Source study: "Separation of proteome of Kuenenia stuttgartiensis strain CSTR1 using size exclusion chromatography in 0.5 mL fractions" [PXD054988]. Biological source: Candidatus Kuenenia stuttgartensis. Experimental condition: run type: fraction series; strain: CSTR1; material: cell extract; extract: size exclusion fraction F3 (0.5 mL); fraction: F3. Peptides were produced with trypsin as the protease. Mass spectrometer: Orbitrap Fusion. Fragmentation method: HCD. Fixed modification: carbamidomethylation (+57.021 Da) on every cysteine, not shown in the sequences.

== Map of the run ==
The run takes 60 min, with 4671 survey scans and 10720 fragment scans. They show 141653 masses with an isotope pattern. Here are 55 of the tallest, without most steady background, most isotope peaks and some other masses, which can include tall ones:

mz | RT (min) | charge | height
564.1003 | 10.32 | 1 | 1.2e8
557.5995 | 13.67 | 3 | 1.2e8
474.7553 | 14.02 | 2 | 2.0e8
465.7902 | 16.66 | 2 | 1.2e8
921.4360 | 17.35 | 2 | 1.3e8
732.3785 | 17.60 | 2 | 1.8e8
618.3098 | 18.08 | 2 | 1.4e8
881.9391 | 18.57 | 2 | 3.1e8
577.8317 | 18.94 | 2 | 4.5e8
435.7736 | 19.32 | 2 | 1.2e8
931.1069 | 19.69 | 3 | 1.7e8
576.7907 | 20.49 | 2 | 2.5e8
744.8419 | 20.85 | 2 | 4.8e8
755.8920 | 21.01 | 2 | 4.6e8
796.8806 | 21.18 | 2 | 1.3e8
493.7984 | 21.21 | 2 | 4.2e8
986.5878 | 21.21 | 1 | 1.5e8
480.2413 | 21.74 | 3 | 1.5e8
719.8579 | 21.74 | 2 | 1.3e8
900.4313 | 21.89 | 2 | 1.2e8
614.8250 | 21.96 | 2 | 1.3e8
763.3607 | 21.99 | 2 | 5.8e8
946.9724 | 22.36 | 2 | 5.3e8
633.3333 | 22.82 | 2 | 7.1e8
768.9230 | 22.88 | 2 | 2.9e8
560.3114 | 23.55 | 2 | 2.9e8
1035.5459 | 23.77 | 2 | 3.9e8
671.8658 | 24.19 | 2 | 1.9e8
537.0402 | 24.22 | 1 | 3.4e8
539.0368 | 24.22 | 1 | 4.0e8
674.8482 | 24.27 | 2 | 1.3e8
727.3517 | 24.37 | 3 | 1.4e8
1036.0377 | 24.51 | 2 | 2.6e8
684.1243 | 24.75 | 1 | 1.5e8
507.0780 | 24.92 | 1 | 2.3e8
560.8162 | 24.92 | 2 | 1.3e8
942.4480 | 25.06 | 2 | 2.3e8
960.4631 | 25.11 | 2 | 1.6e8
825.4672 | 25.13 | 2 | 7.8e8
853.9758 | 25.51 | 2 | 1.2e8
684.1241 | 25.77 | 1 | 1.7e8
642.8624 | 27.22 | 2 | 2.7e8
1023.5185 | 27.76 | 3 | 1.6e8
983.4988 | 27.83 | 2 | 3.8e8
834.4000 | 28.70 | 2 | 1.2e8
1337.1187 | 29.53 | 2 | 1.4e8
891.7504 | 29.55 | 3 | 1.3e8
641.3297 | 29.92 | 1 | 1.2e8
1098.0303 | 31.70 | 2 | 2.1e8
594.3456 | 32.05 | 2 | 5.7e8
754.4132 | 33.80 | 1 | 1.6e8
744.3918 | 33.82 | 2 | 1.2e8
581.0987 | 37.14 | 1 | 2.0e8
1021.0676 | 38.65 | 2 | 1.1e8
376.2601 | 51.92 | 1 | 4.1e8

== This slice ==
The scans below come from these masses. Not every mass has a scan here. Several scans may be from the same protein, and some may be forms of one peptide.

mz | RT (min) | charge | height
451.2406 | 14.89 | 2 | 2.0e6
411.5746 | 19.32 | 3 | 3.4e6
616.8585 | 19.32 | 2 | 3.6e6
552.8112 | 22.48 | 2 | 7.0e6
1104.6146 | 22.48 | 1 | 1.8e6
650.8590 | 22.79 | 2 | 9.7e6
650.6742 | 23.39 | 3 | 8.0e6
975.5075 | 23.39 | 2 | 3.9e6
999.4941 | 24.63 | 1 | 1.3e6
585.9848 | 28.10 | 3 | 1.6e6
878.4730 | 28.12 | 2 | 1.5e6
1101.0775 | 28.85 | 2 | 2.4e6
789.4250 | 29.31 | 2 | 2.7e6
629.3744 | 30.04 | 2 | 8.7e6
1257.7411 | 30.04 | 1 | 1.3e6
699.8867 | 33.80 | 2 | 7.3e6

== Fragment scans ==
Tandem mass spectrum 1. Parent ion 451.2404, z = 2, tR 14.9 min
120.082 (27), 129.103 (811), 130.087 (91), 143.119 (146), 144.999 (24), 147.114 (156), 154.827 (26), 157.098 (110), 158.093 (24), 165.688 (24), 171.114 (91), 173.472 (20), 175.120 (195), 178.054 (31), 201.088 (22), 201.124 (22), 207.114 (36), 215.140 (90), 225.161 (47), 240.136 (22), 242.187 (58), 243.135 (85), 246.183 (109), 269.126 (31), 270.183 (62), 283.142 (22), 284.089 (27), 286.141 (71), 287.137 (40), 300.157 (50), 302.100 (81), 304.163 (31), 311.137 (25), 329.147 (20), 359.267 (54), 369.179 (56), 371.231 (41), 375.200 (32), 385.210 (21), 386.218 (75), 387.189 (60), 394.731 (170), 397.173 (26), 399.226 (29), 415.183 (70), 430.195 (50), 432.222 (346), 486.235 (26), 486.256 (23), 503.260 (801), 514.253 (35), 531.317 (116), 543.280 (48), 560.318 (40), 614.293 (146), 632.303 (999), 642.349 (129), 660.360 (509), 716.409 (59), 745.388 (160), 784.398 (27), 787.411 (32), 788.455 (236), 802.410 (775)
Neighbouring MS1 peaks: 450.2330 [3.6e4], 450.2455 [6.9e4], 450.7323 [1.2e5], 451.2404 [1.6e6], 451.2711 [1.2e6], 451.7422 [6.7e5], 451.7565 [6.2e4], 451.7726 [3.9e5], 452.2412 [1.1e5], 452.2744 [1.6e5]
Candidate: VGIEAGAER
Confidence in the match: 99%
Protein: AsmA domain-containing protein (KsCSTR_37340, A0A6G7GUW6, Kuenenia stuttgartiensis)
Peak assignments: 632.303 is y6; 129.103 is a2; 503.260 is y5; 802.410 is y8; 432.222 is y4; 175.120 is y1; 745.388 is y7; 143.119 is GI-CO internal; 614.293 is y6-H2O; 157.098 is b2; 171.114 is GI internal; 215.140 is IE-CO internal; 243.135 is IE internal; 270.183 is b3; 242.187 is a3; 300.157 is GIE internal; 371.231 is a4; 287.137 is y2-NH3; 375.200 is y3; 304.163 is y2; 399.226 is b4; 784.398 is y8-H2O; 486.235 is y5-NH3; 158.093 is y1-NH3; 201.088 is EA internal; 329.147 is EAGA internal

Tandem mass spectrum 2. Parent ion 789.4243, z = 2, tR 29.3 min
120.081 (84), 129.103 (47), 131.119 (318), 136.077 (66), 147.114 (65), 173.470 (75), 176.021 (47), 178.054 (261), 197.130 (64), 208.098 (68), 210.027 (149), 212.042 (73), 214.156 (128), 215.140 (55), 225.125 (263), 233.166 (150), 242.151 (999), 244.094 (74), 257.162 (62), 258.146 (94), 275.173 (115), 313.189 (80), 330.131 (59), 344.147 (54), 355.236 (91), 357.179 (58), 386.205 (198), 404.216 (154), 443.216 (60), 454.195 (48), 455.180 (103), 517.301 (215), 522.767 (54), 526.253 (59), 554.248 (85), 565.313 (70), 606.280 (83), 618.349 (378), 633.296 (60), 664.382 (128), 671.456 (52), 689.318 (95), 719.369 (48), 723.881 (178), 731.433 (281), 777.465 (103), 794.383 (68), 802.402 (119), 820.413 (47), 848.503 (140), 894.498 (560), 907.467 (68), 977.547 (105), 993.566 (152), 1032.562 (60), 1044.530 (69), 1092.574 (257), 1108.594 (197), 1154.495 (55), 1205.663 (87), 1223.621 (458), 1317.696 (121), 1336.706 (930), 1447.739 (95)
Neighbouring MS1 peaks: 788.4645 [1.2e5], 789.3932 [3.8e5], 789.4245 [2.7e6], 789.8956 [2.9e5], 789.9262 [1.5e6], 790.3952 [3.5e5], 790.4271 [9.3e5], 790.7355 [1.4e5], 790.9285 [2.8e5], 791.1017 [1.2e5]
Candidate: IQLDDVYLTIEQK
Confidence in the match: 99%
Protein: AsmA domain-containing protein (KsCSTR_37340, A0A6G7GUW6, Kuenenia stuttgartiensis)
Peak assignments: 242.151 is b2; 1336.706 is y11; 894.498 is y7; 1223.621 is y10; 618.349 is y5; 731.433 is y6; 225.125 is b2-NH3; 517.301 is y4; 386.205 is y3-H2O; 1108.594 is y9; 723.881 is y12-H2O++; 404.216 is y3; 993.566 is y8; 214.156 is a2; 275.173 is y2; 1447.739 is y12-NH3; 258.146 is y2-NH3; 355.236 is b3; 1044.530 is b9-NH3; 136.077 is imm(Y); 147.114 is y1; 197.130 is LT-H2O internal; 257.162 is y2-H2O; 443.216 is LDDV internal; 330.131 is DDV internal; 357.179 is QLD internal; 215.140 is LT internal; 344.147 is LDD internal; 129.103 is y1-H2O

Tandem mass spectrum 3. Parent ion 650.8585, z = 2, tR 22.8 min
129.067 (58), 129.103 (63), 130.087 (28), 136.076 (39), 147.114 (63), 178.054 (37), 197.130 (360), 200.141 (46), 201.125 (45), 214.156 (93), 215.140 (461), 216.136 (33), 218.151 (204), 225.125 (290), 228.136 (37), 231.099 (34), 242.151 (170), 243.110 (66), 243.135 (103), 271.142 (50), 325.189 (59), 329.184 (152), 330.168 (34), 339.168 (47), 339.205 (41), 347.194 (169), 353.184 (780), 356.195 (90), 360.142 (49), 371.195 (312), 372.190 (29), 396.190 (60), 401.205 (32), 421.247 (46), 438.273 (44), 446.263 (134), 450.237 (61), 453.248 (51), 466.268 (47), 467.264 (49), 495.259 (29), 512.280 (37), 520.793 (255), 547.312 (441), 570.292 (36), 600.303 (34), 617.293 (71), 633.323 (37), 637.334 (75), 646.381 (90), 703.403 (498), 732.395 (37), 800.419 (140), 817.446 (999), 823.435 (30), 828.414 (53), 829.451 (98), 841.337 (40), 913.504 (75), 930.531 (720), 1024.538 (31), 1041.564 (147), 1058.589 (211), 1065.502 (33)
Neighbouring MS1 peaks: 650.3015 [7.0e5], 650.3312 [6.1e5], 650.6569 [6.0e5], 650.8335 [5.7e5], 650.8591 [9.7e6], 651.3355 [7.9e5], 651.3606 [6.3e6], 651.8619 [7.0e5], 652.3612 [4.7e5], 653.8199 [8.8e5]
Candidate: ELQINGVTVEAK
Confidence in the match: 99%
Protein: AsmA domain-containing protein (KsCSTR_37340, A0A6G7GUW6, Kuenenia stuttgartiensis)
Peak assignments: 817.446 is y8; 353.184 is b3-H2O; 930.531 is y9; 703.403 is y7; 215.140 is a2; 547.312 is y5; 371.195 is b3; 225.125 is b2-H2O; 520.793 is y10-H2O++; 1058.589 is y10; 218.151 is y2; 242.151 is LQ internal; 347.194 is y3; 329.184 is y3-H2O; 1041.564 is y10-NH3; 800.419 is y8-NH3; 446.263 is y4; 243.135 is b2; 214.156 is LQ-CO internal; 356.195 is QIN internal; 646.381 is y6; 913.504 is y9-NH3; 637.334 is b6-H2O; 129.103 is y1-H2O; 147.114 is y1; 271.142 is NGV internal; 466.268 is b4-H2O; 200.141 is y2-H2O; 201.125 is y2-NH3; 228.136 is IN internal; 330.168 is y3-NH3; 401.205 is TVEA internal; 372.190 is NGVT internal; 130.087 is y1-NH3

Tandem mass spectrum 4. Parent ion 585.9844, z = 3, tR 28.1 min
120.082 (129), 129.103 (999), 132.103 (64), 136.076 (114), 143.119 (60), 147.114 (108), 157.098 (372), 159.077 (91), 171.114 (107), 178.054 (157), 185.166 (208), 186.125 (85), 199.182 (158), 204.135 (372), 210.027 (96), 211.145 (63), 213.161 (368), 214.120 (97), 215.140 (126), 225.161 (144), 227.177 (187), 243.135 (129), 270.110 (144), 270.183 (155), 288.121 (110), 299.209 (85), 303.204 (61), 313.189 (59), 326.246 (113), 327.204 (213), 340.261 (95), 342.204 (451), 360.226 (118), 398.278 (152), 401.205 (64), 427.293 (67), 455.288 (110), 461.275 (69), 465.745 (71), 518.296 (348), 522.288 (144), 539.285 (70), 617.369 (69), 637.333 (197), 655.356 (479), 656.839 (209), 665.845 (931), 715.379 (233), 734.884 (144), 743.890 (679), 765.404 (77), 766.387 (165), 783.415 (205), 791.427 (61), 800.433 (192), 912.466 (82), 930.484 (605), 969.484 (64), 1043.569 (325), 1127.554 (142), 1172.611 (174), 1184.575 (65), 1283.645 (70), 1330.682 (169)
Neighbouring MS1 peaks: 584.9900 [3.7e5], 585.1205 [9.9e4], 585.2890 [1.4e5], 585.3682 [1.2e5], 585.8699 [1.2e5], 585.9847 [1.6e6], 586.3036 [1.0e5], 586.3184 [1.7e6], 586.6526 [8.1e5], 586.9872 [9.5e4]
Candidate: GVLGVGTELFQHGTGVGK
Confidence in the match: 99%
Protein: AsmA domain-containing protein (KsCSTR_37340, A0A6G7GUW6, Kuenenia stuttgartiensis)
Peak assignments: 129.103 is a2; 665.845 is y13++; 743.890 is y15++; 930.484 is y9; 655.356 is y7; 157.098 is b2; 204.135 is y2; 213.161 is VL internal; 518.296 is y6; 1043.569 is y10; 715.379 is y14++; 327.204 is b4; 656.839 is y13-H2O++; 185.166 is VL-CO internal; 783.415 is y8; 637.333 is y12++; 800.433 is y16++; 1172.611 is y11; 1330.682 is y13; 766.387 is y8-NH3; 270.183 is b3; 734.884 is y15-H2O++; 522.288 is y10++; 270.110 is GTE-H2O internal; 120.082 is imm(F); 243.135 is EL internal; 215.140 is EL-CO internal; 360.226 is y4; 288.121 is GTE internal; 147.114 is y1; 171.114 is LG internal; 214.120 is GVG internal; 159.077 is GT internal; 299.209 is a4; 186.125 is y2-H2O; 912.466 is y9-H2O; 765.404 is y8-H2O; 465.745 is y9++; 461.275 is y5; 401.205 is GTEL internal; 303.204 is y3; 791.427 is y16-H2O++; 143.119 is LG-CO internal

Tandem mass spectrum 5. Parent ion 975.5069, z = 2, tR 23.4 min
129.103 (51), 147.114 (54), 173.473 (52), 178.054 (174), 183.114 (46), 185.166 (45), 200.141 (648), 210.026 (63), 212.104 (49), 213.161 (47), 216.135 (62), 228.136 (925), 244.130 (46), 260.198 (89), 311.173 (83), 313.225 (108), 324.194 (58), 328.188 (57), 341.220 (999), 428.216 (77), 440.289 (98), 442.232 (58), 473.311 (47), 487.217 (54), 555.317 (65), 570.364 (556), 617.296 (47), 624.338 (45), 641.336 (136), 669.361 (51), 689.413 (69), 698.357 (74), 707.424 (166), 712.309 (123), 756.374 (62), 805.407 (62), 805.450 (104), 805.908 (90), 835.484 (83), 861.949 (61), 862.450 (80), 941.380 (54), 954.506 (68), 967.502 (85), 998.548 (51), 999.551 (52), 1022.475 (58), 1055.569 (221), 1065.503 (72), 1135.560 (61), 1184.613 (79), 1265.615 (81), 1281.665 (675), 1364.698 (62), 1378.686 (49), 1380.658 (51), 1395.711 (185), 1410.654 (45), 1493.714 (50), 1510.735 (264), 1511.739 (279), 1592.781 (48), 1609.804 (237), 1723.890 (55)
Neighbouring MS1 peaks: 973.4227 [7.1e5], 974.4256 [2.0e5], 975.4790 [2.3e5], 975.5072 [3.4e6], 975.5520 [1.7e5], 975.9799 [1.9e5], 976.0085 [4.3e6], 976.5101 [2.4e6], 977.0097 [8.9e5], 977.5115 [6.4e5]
Candidate: NLIVDNPEGYQHPNVLK
Confidence in the match: 99%
Protein: AsmA domain-containing protein (KsCSTR_37340, A0A6G7GUW6, Kuenenia stuttgartiensis)
Peak assignments: 341.220 is b3; 228.136 is b2; 1281.665 is y11; 200.141 is a2; 570.364 is y5; 1511.739 is y13 iso1; 1510.735 is y13; 1609.804 is y14; 1055.569 is y9; 1395.711 is y12; 707.424 is y6; 641.336 is y11++; 712.309 is PEGYQH internal; 313.225 is a3; 440.289 is b4; 805.908 is y14++ iso1; 260.198 is y2; 835.484 is y7; 311.173 is PNV internal; 862.450 is y15++ iso1; 1184.613 is y10; 698.357 is y12++; 555.317 is b5; 805.407 is y14++; 861.949 is y15++; 442.232 is IVDN internal; 324.194 is b3-NH3; 328.188 is IVD internal; 147.114 is y1; 999.551 is y8 iso1; 998.548 is y8; 1380.658 is b12; 129.103 is y1-H2O; 669.361 is b6; 1493.714 is y13-NH3; 212.104 is NP internal; 1378.686 is y12-NH3; 1592.781 is y14-NH3; 213.161 is IV internal; 473.311 is y4; 185.166 is IV-CO internal

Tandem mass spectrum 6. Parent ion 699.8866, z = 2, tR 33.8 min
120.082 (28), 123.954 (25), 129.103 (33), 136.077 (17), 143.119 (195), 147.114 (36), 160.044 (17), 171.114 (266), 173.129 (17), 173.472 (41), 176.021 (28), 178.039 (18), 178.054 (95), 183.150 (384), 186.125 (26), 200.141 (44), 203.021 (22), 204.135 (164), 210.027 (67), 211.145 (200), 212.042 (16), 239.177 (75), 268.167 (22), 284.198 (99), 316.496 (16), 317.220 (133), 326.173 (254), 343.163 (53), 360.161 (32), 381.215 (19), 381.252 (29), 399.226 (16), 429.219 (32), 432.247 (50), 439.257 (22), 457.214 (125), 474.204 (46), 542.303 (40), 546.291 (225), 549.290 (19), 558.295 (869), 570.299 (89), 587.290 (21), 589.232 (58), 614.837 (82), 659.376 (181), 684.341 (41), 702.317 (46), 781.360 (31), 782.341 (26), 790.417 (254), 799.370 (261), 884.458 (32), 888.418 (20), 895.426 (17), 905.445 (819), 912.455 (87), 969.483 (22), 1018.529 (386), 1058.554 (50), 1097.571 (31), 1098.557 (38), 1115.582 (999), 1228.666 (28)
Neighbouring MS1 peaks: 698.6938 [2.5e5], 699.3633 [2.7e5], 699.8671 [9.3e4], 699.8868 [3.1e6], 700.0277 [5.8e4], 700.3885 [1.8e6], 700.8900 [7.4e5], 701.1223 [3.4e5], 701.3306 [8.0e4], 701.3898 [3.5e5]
Candidate: GLLPLDMINDIGK
Confidence in the match: 99%
Protein: AsmA domain-containing protein (KsCSTR_37340, A0A6G7GUW6, Kuenenia stuttgartiensis)
Peak assignments: 1115.582 is y10; 558.295 is y10++; 905.445 is y8; 1018.529 is y9; 183.150 is LP-CO internal; 171.114 is b2; 326.173 is PLD internal; 790.417 is y7; 546.291 is y5; 211.145 is LP internal; 143.119 is a2; 659.376 is y6; 204.135 is y2; 317.220 is y3; 457.214 is PLDM internal; 284.198 is b3; 570.299 is PLDMI internal; 614.837 is y11++; 343.163 is IND internal; 432.247 is y4; 474.204 is DMIN internal; 684.341 is PLDMIN internal; 1098.557 is y10-NH3; 147.114 is y1; 129.103 is y1-H2O; 360.161 is LDM internal; 1097.571 is y10-H2O; 381.252 is b4; 1228.666 is y11; 186.125 is y2-H2O; 439.257 is LPLD internal; 888.418 is y8-NH3; 549.290 is y10-H2O++

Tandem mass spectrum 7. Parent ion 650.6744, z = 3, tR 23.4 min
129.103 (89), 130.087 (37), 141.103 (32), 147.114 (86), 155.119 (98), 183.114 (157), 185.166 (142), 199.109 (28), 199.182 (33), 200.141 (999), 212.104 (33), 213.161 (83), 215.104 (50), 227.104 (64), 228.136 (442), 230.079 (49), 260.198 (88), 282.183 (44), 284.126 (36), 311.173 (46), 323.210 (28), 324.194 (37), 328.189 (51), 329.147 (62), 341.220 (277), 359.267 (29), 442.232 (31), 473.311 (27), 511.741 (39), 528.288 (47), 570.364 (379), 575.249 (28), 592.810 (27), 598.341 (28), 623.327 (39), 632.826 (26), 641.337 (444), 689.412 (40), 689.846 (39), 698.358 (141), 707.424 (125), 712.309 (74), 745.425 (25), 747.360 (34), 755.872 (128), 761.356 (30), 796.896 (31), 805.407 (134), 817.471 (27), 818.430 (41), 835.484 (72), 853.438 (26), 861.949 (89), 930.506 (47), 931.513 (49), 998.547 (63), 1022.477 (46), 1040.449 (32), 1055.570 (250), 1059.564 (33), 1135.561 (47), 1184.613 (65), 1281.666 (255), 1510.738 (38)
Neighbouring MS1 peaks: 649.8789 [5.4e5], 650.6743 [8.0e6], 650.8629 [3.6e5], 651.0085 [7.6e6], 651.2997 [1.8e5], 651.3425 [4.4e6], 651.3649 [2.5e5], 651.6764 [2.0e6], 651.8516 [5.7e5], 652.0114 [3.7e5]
Same neutral mass as scan 5, in a different charge state and at about the same time. Shared peaks include scan 5's y9, y10, y11, y11++, y12++, y13, y14++ and y15++.
Candidate: NLIVDNPEGYQHPNVLK
Confidence in the match: 99%
Protein: AsmA domain-containing protein (KsCSTR_37340, A0A6G7GUW6, Kuenenia stuttgartiensis)
Peak assignments: 200.141 is a2; 641.337 is y11++; 228.136 is b2; 570.364 is y5; 341.220 is b3; 1281.666 is y11; 1055.570 is y9; 185.166 is IV-CO internal; 698.358 is y12++; 805.407 is y14++; 755.872 is y13++; 707.424 is y6; 129.103 is y1-H2O; 861.949 is y15++; 260.198 is y2; 147.114 is y1; 213.161 is IV internal; 712.309 is PEGYQH internal; 835.484 is y7; 1184.613 is y10; 227.104 is PE internal; 998.547 is y8; 329.147 is VDN internal; 328.189 is IVD internal; 215.104 is VD internal; 230.079 is DN internal; 528.288 is y9++; 311.173 is PNV internal; 689.846 is y12-NH3++; 1510.738 is y13; 130.087 is y1-NH3; 324.194 is b3-NH3; 284.126 is PEG internal; 747.360 is y13-NH3++; 212.104 is NP internal; 796.896 is y14-NH3++; 442.232 is IVDN internal; 359.267 is y3; 575.249 is PEGYQ internal; 323.210 is b3-H2O; 199.109 is PE-CO internal; 592.810 is y10++; 473.311 is y4; 632.826 is y11-NH3++; 853.438 is y15-NH3++

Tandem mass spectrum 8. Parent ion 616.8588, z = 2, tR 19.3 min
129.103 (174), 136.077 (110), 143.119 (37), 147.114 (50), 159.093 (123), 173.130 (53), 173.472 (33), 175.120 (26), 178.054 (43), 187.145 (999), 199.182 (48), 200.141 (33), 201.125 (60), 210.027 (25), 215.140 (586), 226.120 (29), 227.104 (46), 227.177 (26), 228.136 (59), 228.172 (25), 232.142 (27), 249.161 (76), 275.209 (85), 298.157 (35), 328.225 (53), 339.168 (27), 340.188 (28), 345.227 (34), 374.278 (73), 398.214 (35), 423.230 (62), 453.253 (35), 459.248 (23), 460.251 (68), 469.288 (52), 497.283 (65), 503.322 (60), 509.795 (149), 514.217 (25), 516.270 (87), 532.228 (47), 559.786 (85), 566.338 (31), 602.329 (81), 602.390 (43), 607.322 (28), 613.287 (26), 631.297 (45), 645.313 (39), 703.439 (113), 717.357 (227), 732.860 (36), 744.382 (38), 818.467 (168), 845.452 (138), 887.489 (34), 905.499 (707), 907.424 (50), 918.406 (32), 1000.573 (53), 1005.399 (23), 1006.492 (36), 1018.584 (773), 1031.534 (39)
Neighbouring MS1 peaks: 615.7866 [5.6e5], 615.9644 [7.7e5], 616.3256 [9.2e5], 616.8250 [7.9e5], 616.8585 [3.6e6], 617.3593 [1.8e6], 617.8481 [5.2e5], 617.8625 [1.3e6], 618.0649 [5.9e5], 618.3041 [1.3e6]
Candidate: TLLSDTVEVKK
Confidence in the match: 99%
Protein: AsmA domain-containing protein (KsCSTR_37340, A0A6G7GUW6, Kuenenia stuttgartiensis)
Peak assignments: 187.145 is a2; 1018.584 is y9; 905.499 is y8; 215.140 is b2; 129.103 is y1-H2O; 818.467 is y7; 509.795 is y9++; 703.439 is y6; 275.209 is y2; 374.278 is y3; 201.125 is LS internal; 503.322 is y4; 328.225 is b3; 173.130 is LS-CO internal; 1000.573 is y9-H2O; 147.114 is y1; 199.182 is LL-CO internal; 602.390 is y5; 453.253 is y8++; 887.489 is y8-H2O; 566.338 is y10++; 227.177 is LL internal; 228.172 is VK internal

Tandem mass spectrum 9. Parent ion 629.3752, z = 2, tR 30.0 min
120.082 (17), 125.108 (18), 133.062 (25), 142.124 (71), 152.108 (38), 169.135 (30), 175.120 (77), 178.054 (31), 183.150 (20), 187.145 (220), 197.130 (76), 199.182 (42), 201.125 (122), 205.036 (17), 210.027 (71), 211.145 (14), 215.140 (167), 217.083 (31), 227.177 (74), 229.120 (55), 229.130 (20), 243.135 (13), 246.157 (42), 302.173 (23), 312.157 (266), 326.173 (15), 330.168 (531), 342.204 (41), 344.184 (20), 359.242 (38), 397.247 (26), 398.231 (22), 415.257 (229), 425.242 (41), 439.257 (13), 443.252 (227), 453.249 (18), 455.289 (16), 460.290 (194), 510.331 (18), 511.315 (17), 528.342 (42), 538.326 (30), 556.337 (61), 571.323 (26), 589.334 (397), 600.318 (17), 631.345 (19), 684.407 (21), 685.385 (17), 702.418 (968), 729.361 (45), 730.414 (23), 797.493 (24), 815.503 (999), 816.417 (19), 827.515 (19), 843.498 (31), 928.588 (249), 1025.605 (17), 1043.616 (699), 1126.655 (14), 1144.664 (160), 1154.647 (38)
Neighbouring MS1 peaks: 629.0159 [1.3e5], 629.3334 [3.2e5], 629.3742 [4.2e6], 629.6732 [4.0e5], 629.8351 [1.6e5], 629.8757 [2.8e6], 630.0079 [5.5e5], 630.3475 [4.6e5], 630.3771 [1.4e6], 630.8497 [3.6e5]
Candidate: LTDIILETIAR
Confidence in the match: 99%
Protein: AsmA domain-containing protein (KsCSTR_37340, A0A6G7GUW6, Kuenenia stuttgartiensis)
Peak assignments: 815.503 is y7; 702.418 is y6; 1043.616 is y9; 330.168 is b3; 589.334 is y5; 312.157 is b3-H2O; 928.588 is y8; 415.257 is a4; 443.252 is b4; 187.145 is a2; 460.290 is y4; 215.140 is b2; 1144.664 is y10; 201.125 is DI-CO internal; 175.120 is y1; 197.130 is b2-H2O; 227.177 is II internal; 556.337 is b5; 229.120 is DI internal; 199.182 is II-CO internal; 528.342 is a5; 246.157 is y2; 342.204 is DII internal; 425.242 is b4-H2O; 359.242 is y3; 217.083 is TD internal; 538.326 is b5-H2O; 571.323 is y5-H2O; 797.493 is y7-H2O; 302.173 is a3; 684.407 is y6-H2O; 229.130 is y2-NH3; 344.184 is LET internal; 685.385 is y6-NH3; 1025.605 is y9-H2O; 455.289 is DIIL internal; 326.173 is LET-H2O internal; 1126.655 is y10-H2O; 243.135 is LE internal

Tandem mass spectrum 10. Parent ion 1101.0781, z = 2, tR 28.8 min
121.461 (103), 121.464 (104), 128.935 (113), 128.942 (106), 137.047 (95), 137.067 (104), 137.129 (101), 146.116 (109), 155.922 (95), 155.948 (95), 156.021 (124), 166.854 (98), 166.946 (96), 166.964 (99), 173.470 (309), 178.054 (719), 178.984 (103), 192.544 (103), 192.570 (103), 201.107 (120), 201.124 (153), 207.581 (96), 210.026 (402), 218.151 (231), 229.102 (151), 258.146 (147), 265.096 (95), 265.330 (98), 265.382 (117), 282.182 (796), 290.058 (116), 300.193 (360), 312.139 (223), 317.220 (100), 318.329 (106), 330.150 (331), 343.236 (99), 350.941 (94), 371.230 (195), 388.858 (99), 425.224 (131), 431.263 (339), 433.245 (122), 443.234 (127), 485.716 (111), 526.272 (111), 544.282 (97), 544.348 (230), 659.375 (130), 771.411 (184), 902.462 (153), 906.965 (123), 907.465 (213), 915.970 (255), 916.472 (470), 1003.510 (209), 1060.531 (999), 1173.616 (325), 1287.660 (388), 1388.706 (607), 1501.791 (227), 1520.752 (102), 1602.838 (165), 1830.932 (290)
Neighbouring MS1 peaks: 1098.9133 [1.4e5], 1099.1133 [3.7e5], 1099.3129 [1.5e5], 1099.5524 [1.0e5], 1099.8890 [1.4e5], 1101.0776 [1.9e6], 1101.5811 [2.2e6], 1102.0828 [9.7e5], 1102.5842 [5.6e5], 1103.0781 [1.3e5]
Candidate: LSVAPMTLTNLGTNEDINVAK
Confidence in the match: 99%
Protein: AsmA domain-containing protein (KsCSTR_37340, A0A6G7GUW6, Kuenenia stuttgartiensis)
Peak assignments: 1060.531 is y10; 282.182 is b3-H2O; 1388.706 is y13; 916.472 is y17++ iso1; 1287.660 is y12; 300.193 is b3; 431.263 is y4; 330.150 is PMT internal; 1173.616 is y11; 1830.932 is y17; 915.970 is y17++; 218.151 is y2; 544.348 is y5; 1501.791 is y14; 312.139 is PMT-H2O internal; 907.465 is y17-NH3++; 1003.510 is y9; 371.230 is b4; 1602.838 is y15; 902.462 is y8; 201.124 is b2; 229.102 is PM internal; 258.146 is SVA internal; 659.375 is y6; 443.234 is PMTL internal; 906.965 is y17-H2O++; 201.107 is PM-CO internal; 317.220 is y3; 343.236 is a4; 544.282 is PMTLT internal

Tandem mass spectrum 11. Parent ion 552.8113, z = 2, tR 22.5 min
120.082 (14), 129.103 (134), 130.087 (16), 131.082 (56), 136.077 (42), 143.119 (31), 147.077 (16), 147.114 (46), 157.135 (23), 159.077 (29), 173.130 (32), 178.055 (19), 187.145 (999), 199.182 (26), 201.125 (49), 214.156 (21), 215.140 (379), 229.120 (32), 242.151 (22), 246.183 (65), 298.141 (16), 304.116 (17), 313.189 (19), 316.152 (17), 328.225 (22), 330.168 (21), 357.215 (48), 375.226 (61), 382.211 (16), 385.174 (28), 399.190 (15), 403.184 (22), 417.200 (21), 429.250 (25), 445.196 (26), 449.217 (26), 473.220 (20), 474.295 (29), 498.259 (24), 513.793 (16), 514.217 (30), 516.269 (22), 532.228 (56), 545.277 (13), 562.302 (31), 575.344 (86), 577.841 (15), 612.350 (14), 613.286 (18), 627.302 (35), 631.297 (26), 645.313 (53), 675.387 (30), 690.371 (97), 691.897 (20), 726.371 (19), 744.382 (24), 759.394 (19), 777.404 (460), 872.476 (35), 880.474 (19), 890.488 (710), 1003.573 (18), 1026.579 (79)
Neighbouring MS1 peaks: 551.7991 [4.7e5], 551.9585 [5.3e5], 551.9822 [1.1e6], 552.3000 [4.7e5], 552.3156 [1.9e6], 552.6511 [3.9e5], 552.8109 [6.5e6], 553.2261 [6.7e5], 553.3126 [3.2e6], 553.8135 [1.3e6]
Compared with scan 8, the neutral mass is about 128.10 Da lighter. Recurring here: that scan's b2, b3 and y1. Shifted by that mass: scan 8's y3 to 246.183 (y2 here), y4 to 375.226 (y3 here), y5 to 474.295 (y4 here), y6 to 575.344 (y5 here), y7 to 690.371 (y6 here).
Candidate: TLLSDTVEVK
Confidence in the match: 99%
Protein: AsmA domain-containing protein (KsCSTR_37340, A0A6G7GUW6, Kuenenia stuttgartiensis)
Peak assignments: 187.145 is a2; 890.488 is y8; 777.404 is y7; 215.140 is b2; 129.103 is y1-H2O; 690.371 is y6; 575.344 is y5; 246.183 is y2; 375.226 is y3; 201.125 is LS internal; 357.215 is y3-H2O; 147.114 is y1; 872.476 is y8-H2O; 173.130 is LS-CO internal; 229.120 is VE internal; 474.295 is y4; 445.196 is DTVE internal; 403.184 is SDTV internal; 328.225 is b3; 330.168 is TVE internal; 417.200 is LSDT internal; 759.394 is y7-H2O; 1003.573 is y9; 304.116 is SDT internal; 316.152 is LSD internal; 298.141 is LSD-H2O internal; 130.087 is y1-NH3

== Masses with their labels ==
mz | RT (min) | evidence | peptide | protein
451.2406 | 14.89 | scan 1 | VGIEAGAER | AsmA domain-containing protein (A0A6G7GUW6)
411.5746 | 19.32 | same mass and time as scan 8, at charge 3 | TLLSDTVEVKK | AsmA domain-containing protein (A0A6G7GUW6)
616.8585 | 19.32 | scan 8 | TLLSDTVEVKK | AsmA domain-containing protein (A0A6G7GUW6)
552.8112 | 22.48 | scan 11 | TLLSDTVEVK | AsmA domain-containing protein (A0A6G7GUW6)
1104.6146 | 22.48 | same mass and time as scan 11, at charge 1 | TLLSDTVEVK | AsmA domain-containing protein (A0A6G7GUW6)
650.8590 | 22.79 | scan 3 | ELQINGVTVEAK | AsmA domain-containing protein (A0A6G7GUW6)
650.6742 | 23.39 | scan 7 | NLIVDNPEGYQHPNVLK | AsmA domain-containing protein (A0A6G7GUW6)
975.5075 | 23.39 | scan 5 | NLIVDNPEGYQHPNVLK | AsmA domain-containing protein (A0A6G7GUW6)
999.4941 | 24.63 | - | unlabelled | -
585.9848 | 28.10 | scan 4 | GVLGVGTELFQHGTGVGK | AsmA domain-containing protein (A0A6G7GUW6)
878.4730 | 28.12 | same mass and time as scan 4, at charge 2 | GVLGVGTELFQHGTGVGK | AsmA domain-containing protein (A0A6G7GUW6)
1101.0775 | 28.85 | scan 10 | LSVAPMTLTNLGTNEDINVAK | AsmA domain-containing protein (A0A6G7GUW6)
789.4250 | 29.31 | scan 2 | IQLDDVYLTIEQK | AsmA domain-containing protein (A0A6G7GUW6)
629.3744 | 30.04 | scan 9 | LTDIILETIAR | AsmA domain-containing protein (A0A6G7GUW6)
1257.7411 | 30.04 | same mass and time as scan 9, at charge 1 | LTDIILETIAR | AsmA domain-containing protein (A0A6G7GUW6)
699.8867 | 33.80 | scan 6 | GLLPLDMINDIGK | AsmA domain-containing protein (A0A6G7GUW6)

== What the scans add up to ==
- Scans 1, 2, 3, 4, 5, 6, 7, 8, 9, 10 and 11: 10 peptides of AsmA domain-containing protein (KsCSTR_37340, A0A6G7GUW6, Kuenenia stuttgartiensis). These scans cover residues 65-73, 97-113, 125-148, 178-189, 202-233 and 241-271 of its 297 residues.